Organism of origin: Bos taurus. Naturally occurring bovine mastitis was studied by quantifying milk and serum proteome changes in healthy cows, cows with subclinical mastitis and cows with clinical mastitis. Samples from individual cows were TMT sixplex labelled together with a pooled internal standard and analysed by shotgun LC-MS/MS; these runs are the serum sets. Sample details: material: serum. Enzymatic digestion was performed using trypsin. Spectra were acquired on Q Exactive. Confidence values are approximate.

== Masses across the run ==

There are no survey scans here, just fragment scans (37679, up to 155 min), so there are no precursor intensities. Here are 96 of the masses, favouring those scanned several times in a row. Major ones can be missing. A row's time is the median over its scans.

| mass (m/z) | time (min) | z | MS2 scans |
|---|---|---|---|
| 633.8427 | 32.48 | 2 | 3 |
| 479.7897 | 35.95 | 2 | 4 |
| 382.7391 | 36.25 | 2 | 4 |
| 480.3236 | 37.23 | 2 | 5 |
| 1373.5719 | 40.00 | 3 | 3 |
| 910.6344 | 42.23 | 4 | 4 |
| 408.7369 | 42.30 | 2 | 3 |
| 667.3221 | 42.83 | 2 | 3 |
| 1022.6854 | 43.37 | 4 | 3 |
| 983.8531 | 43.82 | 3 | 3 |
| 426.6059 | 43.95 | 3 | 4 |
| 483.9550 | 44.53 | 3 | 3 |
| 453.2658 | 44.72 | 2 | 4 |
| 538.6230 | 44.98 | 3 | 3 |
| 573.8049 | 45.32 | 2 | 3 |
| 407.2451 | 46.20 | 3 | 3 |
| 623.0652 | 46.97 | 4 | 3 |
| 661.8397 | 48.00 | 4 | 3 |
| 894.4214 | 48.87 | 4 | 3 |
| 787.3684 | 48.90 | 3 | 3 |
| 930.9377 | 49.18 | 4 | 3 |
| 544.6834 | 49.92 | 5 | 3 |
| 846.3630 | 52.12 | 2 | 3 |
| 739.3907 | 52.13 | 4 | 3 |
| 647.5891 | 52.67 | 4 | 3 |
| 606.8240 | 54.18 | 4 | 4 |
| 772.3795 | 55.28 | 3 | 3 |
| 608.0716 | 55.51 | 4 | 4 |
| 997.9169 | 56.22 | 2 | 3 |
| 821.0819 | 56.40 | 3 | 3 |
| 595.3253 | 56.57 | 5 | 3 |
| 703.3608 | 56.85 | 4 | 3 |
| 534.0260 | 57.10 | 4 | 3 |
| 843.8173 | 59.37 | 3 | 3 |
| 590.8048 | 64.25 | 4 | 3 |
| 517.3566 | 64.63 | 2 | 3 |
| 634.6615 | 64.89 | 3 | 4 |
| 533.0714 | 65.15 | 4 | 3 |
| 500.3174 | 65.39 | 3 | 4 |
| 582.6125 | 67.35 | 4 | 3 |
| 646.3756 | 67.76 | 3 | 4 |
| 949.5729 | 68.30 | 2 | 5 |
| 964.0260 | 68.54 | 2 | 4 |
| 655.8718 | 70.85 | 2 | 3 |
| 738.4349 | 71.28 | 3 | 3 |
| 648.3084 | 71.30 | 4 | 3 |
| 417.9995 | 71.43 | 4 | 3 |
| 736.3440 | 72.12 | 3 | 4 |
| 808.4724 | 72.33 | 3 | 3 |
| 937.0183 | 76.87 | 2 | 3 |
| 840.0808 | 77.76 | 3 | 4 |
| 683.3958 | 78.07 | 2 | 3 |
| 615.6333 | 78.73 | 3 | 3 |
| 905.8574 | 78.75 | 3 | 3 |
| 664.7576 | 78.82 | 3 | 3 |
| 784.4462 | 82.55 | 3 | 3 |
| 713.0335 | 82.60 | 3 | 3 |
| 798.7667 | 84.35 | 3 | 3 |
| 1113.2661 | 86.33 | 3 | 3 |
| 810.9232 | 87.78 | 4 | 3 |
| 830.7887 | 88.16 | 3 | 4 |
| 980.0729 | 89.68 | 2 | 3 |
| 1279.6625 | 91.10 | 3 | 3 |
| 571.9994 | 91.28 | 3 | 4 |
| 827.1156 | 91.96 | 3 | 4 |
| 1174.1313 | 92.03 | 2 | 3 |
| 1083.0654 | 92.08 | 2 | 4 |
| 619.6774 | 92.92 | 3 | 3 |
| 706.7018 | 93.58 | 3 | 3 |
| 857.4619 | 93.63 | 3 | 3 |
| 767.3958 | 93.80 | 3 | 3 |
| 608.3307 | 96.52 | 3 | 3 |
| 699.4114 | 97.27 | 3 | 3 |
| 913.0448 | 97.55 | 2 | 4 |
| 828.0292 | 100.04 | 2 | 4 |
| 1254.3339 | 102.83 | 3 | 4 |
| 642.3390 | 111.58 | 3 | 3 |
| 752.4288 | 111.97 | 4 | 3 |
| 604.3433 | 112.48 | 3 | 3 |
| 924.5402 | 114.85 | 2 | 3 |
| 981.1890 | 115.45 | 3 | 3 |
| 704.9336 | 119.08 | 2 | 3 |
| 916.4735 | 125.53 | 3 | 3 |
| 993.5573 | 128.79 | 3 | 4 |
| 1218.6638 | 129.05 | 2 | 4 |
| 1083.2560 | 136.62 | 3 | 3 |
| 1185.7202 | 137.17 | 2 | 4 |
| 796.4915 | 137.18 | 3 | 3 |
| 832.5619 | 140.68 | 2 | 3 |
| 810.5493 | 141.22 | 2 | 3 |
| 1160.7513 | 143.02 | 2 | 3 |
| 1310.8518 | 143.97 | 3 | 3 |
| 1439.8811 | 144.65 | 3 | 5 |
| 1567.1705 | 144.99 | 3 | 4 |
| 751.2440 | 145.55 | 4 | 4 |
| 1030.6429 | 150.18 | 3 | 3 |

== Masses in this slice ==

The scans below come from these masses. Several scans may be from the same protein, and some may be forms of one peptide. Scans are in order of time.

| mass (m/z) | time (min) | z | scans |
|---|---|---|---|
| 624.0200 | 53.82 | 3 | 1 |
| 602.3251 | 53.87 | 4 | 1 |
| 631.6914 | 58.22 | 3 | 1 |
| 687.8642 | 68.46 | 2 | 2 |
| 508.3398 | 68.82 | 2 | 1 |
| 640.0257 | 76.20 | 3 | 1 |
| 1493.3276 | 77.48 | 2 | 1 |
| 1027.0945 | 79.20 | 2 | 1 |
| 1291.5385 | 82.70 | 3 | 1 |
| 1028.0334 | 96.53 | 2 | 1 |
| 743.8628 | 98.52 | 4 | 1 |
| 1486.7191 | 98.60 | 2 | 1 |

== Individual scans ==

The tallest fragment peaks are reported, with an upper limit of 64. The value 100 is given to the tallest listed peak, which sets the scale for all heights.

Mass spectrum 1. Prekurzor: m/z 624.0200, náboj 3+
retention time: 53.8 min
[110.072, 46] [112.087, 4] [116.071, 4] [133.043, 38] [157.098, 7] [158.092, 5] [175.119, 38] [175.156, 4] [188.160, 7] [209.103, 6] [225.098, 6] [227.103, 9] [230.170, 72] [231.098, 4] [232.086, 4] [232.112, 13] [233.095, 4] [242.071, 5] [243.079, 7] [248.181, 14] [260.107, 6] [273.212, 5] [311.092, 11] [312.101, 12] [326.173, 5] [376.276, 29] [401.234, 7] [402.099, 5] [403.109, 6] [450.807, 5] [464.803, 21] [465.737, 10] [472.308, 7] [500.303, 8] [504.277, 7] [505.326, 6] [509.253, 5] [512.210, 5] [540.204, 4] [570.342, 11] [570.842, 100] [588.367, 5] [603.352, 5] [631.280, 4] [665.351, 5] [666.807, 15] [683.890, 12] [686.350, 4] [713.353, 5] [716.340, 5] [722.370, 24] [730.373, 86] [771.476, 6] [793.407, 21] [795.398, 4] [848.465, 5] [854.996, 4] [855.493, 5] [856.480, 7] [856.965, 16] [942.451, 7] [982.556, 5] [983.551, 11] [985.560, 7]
Putative IDs:
  [TMT6plex]-GNVAK[TMT6plex]PDPEVTER	0.99
Protein: Hemopexin (HPX, Q3SZV7)
Annotation: 112.087: immonium R-NH3; 158.092: y1-NH3; 175.119: y1; 230.170: tag ion; 326.173: internal PEV; 401.234: b2; 464.803: b5++; 472.308: a3; 500.303: b3; 504.277: y4; 570.342: internal K[TMT6plex]PD; 570.842: b7++; 683.890: b9++; 713.353: y6-NH3; 730.373: y6; 848.465: b12++; 942.451: y8

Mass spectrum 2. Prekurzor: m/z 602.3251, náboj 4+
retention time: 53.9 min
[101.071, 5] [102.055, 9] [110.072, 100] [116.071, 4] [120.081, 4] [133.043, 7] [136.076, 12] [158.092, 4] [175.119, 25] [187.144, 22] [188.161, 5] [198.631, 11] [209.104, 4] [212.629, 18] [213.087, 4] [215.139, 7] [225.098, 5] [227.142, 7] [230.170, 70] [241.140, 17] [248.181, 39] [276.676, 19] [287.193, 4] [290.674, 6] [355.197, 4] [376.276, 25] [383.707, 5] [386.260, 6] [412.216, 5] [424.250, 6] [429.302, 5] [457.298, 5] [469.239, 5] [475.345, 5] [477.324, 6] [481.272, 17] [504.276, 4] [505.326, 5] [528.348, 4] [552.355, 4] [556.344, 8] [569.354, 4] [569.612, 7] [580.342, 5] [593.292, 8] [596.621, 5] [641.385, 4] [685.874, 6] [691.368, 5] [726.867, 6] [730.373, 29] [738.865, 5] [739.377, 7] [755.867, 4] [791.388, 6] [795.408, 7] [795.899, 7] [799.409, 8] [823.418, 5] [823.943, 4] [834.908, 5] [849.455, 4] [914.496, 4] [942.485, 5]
Compared with scan 1, the neutral mass is about 536.23 Da heavier. Shared peaks include that scan's y1, y4 and y6.
Putative IDs:
  [TMT6plex]-GHGVEGGNVAK[TMT6plex]PDPEVTER	0.99
Protein: Hemopexin (HPX, Q3SZV7)
Annotation: 102.055: immonium E; 110.072: immonium H; 158.092: y1-NH3; 175.119: y1; 212.629: b2++; 213.087: internal PD; 230.170: tag ion; 241.140: b3++; 287.193: b1; 290.674: b4++; 355.197: b5++; 383.707: b6++; 412.216: b7++; 424.250: b2; 429.302: internal AK[TMT6plex]; 469.239: b8++; 481.272: b3; 504.276: y4; 580.342: b4; 641.385: internal AK[TMT6plex]PD; 685.874: y10++; 691.368: b5-H2O; 730.373: y6; 849.455: y14++

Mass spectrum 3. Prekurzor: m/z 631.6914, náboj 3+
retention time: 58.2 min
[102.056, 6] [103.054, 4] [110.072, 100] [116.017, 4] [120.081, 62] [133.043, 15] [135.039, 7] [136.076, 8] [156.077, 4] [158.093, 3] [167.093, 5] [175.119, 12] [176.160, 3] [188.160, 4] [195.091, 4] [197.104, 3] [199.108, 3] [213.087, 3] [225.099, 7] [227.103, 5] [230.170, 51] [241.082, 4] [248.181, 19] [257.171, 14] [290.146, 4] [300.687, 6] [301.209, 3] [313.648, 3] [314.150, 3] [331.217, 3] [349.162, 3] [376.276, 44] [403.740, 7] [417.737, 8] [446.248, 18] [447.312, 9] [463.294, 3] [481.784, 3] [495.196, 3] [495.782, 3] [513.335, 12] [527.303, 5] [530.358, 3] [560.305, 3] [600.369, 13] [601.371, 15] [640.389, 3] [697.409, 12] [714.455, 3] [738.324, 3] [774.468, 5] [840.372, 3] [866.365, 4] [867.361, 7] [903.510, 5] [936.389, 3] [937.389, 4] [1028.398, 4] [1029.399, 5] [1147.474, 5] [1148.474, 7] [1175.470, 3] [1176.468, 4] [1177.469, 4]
Putative IDs:
  [TMT6plex]-APELGHGVEGGNVAK[TMT6plex]	0.99
Protein: Hemopexin (HPX, Q3SZV7)
Annotation: 102.056: immonium E; 110.072: immonium H; 230.170: tag ion; 301.209: b1; 376.276: y1; 417.737: b6++; 446.248: b7++; 447.312: y2; 495.782: b8++; 527.303: b3; 560.305: b9++; 640.389: b4; 697.409: b5; 774.468: y6; 903.510: y7

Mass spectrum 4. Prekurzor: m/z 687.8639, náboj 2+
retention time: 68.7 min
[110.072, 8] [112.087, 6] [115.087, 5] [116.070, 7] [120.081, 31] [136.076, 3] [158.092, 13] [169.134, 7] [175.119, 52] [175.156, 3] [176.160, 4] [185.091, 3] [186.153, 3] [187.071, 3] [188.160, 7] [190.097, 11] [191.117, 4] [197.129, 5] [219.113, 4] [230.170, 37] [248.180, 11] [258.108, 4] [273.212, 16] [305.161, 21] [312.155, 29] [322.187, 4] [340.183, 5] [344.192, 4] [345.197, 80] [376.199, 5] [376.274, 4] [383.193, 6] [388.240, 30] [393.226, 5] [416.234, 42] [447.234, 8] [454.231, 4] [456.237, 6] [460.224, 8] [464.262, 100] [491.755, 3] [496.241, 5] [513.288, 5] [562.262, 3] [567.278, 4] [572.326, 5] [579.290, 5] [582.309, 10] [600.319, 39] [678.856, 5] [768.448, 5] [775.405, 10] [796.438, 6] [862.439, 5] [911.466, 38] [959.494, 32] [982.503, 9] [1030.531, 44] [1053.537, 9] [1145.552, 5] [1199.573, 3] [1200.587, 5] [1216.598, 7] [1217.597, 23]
Putative IDs:
  [TMT6plex]-DAPSPVDAAFR	0.99
Protein: Hemopexin (HPX, Q3SZV7)
Annotation: 112.087: immonium R-NH3; 120.081: immonium F; 158.092: y1-NH3; 169.134: internal PV-CO; 175.119: y1; 185.091: internal PS; 187.071: internal DA; 191.117: internal AF-CO; 197.129: internal PV; 219.113: internal AF; 230.170: tag ion; 258.108: internal DAA; 305.161: y2-NH3; 312.155: internal PVD; 322.187: y2; 345.197: b1; 376.199: y3-NH3; 383.193: internal PVDA; 388.240: a2; 393.226: y3; 416.234: b2; 447.234: y4-NH3; 454.231: internal PVDAA; 464.262: y4; 496.241: internal PSPVD; 513.288: b3; 562.262: y5-NH3; 567.278: internal PSPVDA; 572.326: a4; 579.290: y5; 582.309: b4-H2O; 600.319: b4; 678.856: precursor-H2O++; 768.448: a6; 775.405: y7; 796.438: b6; 862.439: y8; 911.466: b7; 959.494: y9; 982.503: b8; 1030.531: y10; 1053.537: b9

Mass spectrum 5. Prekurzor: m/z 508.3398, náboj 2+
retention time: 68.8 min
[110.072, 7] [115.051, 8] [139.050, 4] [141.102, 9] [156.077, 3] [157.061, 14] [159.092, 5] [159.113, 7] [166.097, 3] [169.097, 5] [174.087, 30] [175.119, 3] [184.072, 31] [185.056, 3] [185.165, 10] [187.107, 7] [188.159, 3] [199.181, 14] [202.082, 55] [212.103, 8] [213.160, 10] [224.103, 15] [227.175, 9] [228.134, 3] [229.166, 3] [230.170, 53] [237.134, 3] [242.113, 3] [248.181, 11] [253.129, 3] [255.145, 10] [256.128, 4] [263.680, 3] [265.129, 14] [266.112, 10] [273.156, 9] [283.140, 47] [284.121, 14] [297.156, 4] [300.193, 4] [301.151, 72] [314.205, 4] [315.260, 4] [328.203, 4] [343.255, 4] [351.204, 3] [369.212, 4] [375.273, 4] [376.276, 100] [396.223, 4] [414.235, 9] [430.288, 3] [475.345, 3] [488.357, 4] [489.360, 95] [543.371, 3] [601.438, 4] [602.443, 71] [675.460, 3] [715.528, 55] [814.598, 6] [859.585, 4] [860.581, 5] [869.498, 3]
Putative IDs:
  NSVLLIK[TMT6plex]	0.98
Protein: Hemopexin (HPX, Q3SZV7)
Annotation: 159.113: internal SV-CO; 169.097: internal SV-H2O; 174.087: a2; 184.072: b2-H2O; 185.056: b2-NH3; 185.165: internal VL-CO; 187.107: internal SV; 199.181: internal LL-CO; 202.082: b2; 213.160: internal VL; 227.175: internal LL; 230.170: tag ion; 273.156: a3; 283.140: b3-H2O; 284.121: b3-NH3; 300.193: internal SVL; 301.151: b3; 376.276: y1; 396.223: b4-H2O; 414.235: b4; 489.360: y2; 602.443: y3; 715.528: y4; 814.598: y5

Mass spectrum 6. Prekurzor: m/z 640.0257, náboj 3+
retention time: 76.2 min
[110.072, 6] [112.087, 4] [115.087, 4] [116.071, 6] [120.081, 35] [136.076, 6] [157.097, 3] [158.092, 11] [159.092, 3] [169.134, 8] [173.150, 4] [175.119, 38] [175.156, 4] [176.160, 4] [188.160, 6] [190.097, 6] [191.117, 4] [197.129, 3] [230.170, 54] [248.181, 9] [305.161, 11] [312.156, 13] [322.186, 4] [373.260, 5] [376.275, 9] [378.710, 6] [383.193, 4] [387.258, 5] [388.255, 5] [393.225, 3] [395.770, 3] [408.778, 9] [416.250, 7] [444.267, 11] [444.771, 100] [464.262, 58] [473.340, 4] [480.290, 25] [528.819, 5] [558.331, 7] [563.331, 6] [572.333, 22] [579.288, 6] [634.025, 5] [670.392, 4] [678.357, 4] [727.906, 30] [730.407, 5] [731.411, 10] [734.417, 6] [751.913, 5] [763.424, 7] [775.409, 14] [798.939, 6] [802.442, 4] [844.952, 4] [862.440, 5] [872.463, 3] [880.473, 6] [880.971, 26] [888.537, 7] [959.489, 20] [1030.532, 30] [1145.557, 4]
Relative to scan 4, the neutral mass is about 543.34 Da heavier. Shared peaks include that scan's y2, y3, y4, y5, y7, y8, y9 and y10. Shifted by that mass: scan 4's b1 to 888.537 (b3 here).
Putative IDs:
  [TMT6plex]-WK[TMT6plex]DAPSPVDAAFR	0.99
Protein: Hemopexin (HPX, Q3SZV7)
Annotation: 112.087: immonium R-NH3; 120.081: immonium F; 158.092: y1-NH3; 159.092: immonium W; 169.134: internal PV-CO; 175.119: y1; 197.129: internal PV; 230.170: tag ion; 305.161: y2-NH3; 312.156: internal PVD; 322.186: y2; 383.193: internal PVDA; 387.258: b2++; 388.255: a1; 393.225: y3; 416.250: b1; 444.771: b3++; 464.262: y4; 480.290: b4++; 528.819: b5++; 563.331: b6-H2O++; 572.333: b6++; 579.288: y5; 634.025: precursor-H2O+++; 670.392: b8++; 678.357: y6; 727.906: b9++; 751.913: y12++; 763.424: b10++; 775.409: y7; 798.939: b11++; 862.440: y8; 888.537: b3; 959.489: y9; 1030.532: y10; 1145.557: y11

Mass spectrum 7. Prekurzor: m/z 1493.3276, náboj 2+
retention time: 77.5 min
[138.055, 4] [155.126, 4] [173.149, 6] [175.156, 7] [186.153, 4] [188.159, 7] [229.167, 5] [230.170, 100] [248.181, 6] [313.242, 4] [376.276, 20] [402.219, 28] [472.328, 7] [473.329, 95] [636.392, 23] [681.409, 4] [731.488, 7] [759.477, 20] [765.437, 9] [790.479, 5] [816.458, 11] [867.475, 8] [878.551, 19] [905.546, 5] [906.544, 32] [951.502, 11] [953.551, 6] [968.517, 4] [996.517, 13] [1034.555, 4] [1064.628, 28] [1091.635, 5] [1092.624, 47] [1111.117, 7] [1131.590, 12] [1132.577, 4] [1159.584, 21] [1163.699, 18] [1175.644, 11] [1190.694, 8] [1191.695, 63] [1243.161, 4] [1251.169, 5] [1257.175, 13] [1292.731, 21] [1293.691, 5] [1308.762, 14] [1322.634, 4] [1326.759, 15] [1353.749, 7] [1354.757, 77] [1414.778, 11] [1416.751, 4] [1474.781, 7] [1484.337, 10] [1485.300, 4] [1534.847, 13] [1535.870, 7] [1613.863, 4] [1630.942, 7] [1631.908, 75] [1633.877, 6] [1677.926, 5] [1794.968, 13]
Putative IDs:
  [TMT6plex]-GDK[TMT6plex]FWVYPPEK[TMT6plex]GEEYPK[TMT6plex]	0.99
Protein: Hemopexin (HPX, Q3SZV7)
Annotation: 230.170: tag ion; 376.276: y1; 402.219: b2; 473.329: y2; 636.392: y3; 731.488: a3; 759.477: b3; 765.437: y4; 790.479: internal K[TMT6plex]FWV; 816.458: y10++; 867.475: internal PPEK[TMT6plex]GE; 878.551: a4; 906.544: b4; 951.502: y6; 1064.628: a5; 1092.624: b5; 1111.117: b13++; 1163.699: a6; 1175.644: b14++; 1191.695: b6; 1257.175: b15++; 1292.731: y15++; 1308.762: y7; 1326.759: a7; 1354.757: b7; 1484.337: precursor-H2O++; 1534.847: y9; 1631.908: y10; 1794.968: y11

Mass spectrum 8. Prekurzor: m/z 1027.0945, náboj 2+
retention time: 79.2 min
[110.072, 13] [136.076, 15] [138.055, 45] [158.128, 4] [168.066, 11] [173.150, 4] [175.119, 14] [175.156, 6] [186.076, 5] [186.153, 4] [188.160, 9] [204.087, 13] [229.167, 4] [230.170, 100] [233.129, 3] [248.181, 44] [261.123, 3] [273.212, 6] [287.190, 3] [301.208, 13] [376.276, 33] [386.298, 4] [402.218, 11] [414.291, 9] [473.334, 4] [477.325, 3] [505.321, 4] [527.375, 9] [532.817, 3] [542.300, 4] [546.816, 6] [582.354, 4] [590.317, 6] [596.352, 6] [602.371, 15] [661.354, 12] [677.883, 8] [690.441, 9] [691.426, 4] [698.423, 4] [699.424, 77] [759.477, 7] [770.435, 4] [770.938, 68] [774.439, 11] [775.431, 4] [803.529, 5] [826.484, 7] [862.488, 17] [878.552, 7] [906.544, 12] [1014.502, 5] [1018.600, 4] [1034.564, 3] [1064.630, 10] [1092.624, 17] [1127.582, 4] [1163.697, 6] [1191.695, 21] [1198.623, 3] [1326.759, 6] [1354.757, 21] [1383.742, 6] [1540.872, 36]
Relative to scan 7, this peptide measures about 932.47 Da lighter. Recurring here: scan 7's b2, b3, b4, b5, b6, b7 and y1. Shifted by that mass, divided by the ion's charge: scan 7's y9 to 602.371 (y3 here), y11 to 862.488 (y5 here), y15++ to 826.484 (y9++ here).
Putative IDs:
  [TMT6plex]-GDK[TMT6plex]FWVYPPEK[TMT6plex]	0.99
Protein: Hemopexin (HPX, Q3SZV7)
Annotation: 136.076: immonium Y; 230.170: tag ion; 287.190: b1; 376.276: y1; 402.218: b2; 505.321: y2; 546.816: b5++; 596.352: b6++; 602.371: y3; 677.883: b7++; 699.424: y4; 759.477: b3; 826.484: y9++; 862.488: y5; 878.552: a4; 906.544: b4; 1064.630: a5; 1092.624: b5; 1163.697: a6; 1191.695: b6; 1326.759: a7; 1354.757: b7

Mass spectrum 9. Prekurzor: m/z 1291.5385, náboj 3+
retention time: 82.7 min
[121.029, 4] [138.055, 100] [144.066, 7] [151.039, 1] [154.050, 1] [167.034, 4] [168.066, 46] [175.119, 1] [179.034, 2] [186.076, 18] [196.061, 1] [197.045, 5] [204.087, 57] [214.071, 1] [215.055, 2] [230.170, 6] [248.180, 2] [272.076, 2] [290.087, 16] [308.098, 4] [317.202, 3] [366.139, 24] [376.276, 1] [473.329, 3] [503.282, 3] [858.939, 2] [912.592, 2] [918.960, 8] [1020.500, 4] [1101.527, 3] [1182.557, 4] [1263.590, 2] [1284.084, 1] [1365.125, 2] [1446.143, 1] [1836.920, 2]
Putative IDs:
  [TMT6plex]-SWPAVGN[Glycan:HexNAc4Hex5NeuGc2]C[Carbamidomethyl]SSAIR selected as M+2	0.90
Protein: Hemopexin (HPX, Q3SZV7)
Annotation: 138.055: ox HexNAc fragment; 144.066: ox HexNAc fragment; 168.066: ox HexNAc-2H2O; 175.119: y1; 186.076: ox HexNAc-H2O; 204.087: ox HexNAc; 230.170: tag ion; 290.087: ox NeuGc-H2O; 308.098: ox NeuGc; 317.202: b1; 366.139: ox HexHexNAc; 503.282: b2; 918.960: Y1++; 1020.500: Y2++; 1101.527: b8; 1182.557: Y4++; 1263.590: Y5++; 1836.920: Y1

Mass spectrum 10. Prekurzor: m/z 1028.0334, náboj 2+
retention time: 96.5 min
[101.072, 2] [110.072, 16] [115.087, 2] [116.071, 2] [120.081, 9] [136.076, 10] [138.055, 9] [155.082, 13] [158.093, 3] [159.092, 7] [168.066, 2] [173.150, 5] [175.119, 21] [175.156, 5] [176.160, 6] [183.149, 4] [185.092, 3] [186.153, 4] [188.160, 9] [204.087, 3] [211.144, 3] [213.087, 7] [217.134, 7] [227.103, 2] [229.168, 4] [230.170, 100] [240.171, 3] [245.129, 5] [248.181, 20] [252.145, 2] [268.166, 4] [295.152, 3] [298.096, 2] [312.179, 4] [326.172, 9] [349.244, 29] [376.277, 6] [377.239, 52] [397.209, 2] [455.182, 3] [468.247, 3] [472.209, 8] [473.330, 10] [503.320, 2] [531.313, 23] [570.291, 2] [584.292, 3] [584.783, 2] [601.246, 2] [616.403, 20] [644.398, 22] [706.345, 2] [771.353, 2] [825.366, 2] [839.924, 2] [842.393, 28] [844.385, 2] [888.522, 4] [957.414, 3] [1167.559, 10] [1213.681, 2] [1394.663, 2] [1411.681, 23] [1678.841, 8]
Putative IDs:
  [TMT6plex]-FPGIPFPLDAAVEC[Carbamidomethyl]HR	0.90
Protein: Hemopexin (HPX, Q3SZV7)
Annotation: 110.072: immonium H; 120.081: immonium F; 155.082: internal PG; 158.093: y1-NH3; 175.119: y1; 183.149: internal IP-CO; 211.144: internal IP; 217.134: internal PF-CO; 230.170: tag ion; 245.129: internal PF; 268.166: internal PGI; 295.152: y2-NH3; 298.096: internal C[Carbamidomethyl]H; 312.179: y2; 326.172: internal PLD; 349.244: a1; 377.239: b1; 397.209: internal PLDA; 455.182: y3-NH3; 468.247: internal PLDAA; 472.209: y3; 503.320: a3; 531.313: b3; 570.291: internal PFPLD; 601.246: y4; 616.403: a4; 644.398: b4; 706.345: y12++; 771.353: y6; 825.366: y7-NH3; 839.924: y15++; 842.393: y7; 888.522: b6; 957.414: y8; 1167.559: y10; 1213.681: b9; 1394.663: y12-NH3; 1411.681: y12; 1678.841: y15

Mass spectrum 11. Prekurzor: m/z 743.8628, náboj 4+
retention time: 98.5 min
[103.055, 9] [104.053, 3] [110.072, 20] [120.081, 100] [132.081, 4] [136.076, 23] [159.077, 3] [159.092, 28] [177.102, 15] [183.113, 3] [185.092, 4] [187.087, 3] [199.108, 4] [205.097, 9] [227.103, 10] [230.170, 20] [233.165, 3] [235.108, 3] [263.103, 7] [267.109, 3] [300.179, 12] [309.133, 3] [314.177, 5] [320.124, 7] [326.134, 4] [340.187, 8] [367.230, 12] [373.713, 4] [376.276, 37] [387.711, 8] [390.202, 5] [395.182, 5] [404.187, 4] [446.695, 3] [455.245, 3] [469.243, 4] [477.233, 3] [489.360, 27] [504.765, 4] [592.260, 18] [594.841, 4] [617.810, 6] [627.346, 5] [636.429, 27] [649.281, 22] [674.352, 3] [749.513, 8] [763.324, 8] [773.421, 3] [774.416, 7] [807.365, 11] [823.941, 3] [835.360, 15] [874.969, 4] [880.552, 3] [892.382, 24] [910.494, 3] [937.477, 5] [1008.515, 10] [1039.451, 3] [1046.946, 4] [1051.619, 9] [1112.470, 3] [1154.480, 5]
Putative IDs:
  [TMT6plex]-C[Carbamidomethyl]SDGWGFDATTLDEHGNMLFLK[TMT6plex]	0.99
Protein: Hemopexin (HPX, Q3SZV7)
Annotation: 104.053: immonium M; 110.072: immonium H; 120.081: immonium F; 159.092: immonium W; 177.102: internal GF-CO; 205.097: internal GF; 230.170: tag ion; 235.108: internal FD-CO; 263.103: internal FD; 267.109: internal EH; 309.133: internal HGN; 320.124: internal GFD; 376.276: y1; 390.202: b1; 477.233: b2; 489.360: y2; 592.260: b3; 594.841: y8++; 636.429: y3; 649.281: b4; 749.513: y4; 773.421: y11++; 807.365: a5; 823.941: y12++; 835.360: b5; 880.552: y5; 892.382: b6; 1039.451: b7; 1046.946: b17++; 1051.619: y7; 1112.470: b18++; 1154.480: b8

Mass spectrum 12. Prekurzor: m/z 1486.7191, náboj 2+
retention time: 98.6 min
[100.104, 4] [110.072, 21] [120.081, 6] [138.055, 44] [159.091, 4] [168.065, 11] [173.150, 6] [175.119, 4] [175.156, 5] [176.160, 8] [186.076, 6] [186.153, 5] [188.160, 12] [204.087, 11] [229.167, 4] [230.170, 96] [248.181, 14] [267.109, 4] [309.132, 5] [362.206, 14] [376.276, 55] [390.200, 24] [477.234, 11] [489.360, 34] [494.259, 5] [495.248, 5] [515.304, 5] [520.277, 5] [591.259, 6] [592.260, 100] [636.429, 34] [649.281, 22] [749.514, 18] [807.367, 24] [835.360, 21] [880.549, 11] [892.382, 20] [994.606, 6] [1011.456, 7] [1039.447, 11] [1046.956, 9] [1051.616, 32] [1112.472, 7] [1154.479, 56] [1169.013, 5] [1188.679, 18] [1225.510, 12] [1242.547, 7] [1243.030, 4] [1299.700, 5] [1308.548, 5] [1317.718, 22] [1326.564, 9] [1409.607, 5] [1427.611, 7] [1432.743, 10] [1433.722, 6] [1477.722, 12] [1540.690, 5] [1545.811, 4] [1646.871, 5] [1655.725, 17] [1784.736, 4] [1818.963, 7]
Same neutral mass as scan 11, in a different charge state and at about the same time. The peaks in common include scan 11's b17++, b18++, y1, y2, y3, y4, y5 and y7.
Putative IDs:
  [TMT6plex]-C[Carbamidomethyl]SDGWGFDATTLDEHGNMLFLK[TMT6plex]	0.99
Protein: Hemopexin (HPX, Q3SZV7)
Annotation: 110.072: immonium H; 120.081: immonium F; 159.091: immonium W; 230.170: tag ion; 267.109: internal EH; 309.132: internal HGN; 362.206: a1; 376.276: y1; 390.200: b1; 477.234: b2; 489.360: y2; 592.260: b3; 636.429: y3; 649.281: b4; 749.514: y4; 807.367: a5; 835.360: b5; 880.549: y5; 892.382: b6; 994.606: y6; 1011.456: a7; 1039.447: b7; 1046.956: b17++; 1051.616: y7; 1112.472: b18++; 1154.479: b8; 1169.013: b19++; 1188.679: y8; 1225.510: b9; 1242.547: b20++; 1299.700: y9-H2O; 1308.548: b10-H2O; 1317.718: y9; 1326.564: b10; 1409.607: b11-H2O; 1427.611: b11; 1432.743: y10; 1477.722: precursor-H2O++; 1540.690: b12; 1646.871: y12; 1655.725: b13; 1818.963: y14

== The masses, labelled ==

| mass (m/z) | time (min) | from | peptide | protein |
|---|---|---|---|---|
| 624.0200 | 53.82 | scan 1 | [TMT6plex]-GNVAK[TMT6plex]PDPEVTER | HPX |
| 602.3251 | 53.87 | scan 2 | [TMT6plex]-GHGVEGGNVAK[TMT6plex]PDPEVTER | HPX |
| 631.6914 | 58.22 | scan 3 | [TMT6plex]-APELGHGVEGGNVAK[TMT6plex] | HPX |
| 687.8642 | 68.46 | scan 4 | [TMT6plex]-DAPSPVDAAFR | HPX |
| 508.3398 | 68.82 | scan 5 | NSVLLIK[TMT6plex] | HPX |
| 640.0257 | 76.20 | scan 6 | [TMT6plex]-WK[TMT6plex]DAPSPVDAAFR | HPX |
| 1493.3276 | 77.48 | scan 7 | [TMT6plex]-GDK[TMT6plex]FWVYPPEK[TMT6plex]GEEYPK[TMT6plex] | HPX |
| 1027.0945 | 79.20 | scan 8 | [TMT6plex]-GDK[TMT6plex]FWVYPPEK[TMT6plex] | HPX |
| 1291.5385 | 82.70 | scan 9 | [TMT6plex]-SWPAVGN[Glycan:HexNAc4Hex5NeuGc2]C[Carbamidomethyl]SSAIR selected as M+2 | HPX |
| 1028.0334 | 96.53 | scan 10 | [TMT6plex]-FPGIPFPLDAAVEC[Carbamidomethyl]HR | HPX |
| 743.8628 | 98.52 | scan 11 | [TMT6plex]-C[Carbamidomethyl]SDGWGFDATTLDEHGNMLFLK[TMT6plex] | HPX |
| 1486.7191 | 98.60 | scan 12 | [TMT6plex]-C[Carbamidomethyl]SDGWGFDATTLDEHGNMLFLK[TMT6plex] | HPX |

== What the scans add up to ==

- Scans 1, 2, 3, 4, 5, 6, 7, 8, 9, 10, 11 and 12: 11 peptides of Hemopexin (HPX, Q3SZV7). These scans cover residues 29-73, 92-104, 108-131, 137-152 and 182-194 of its 459 residues.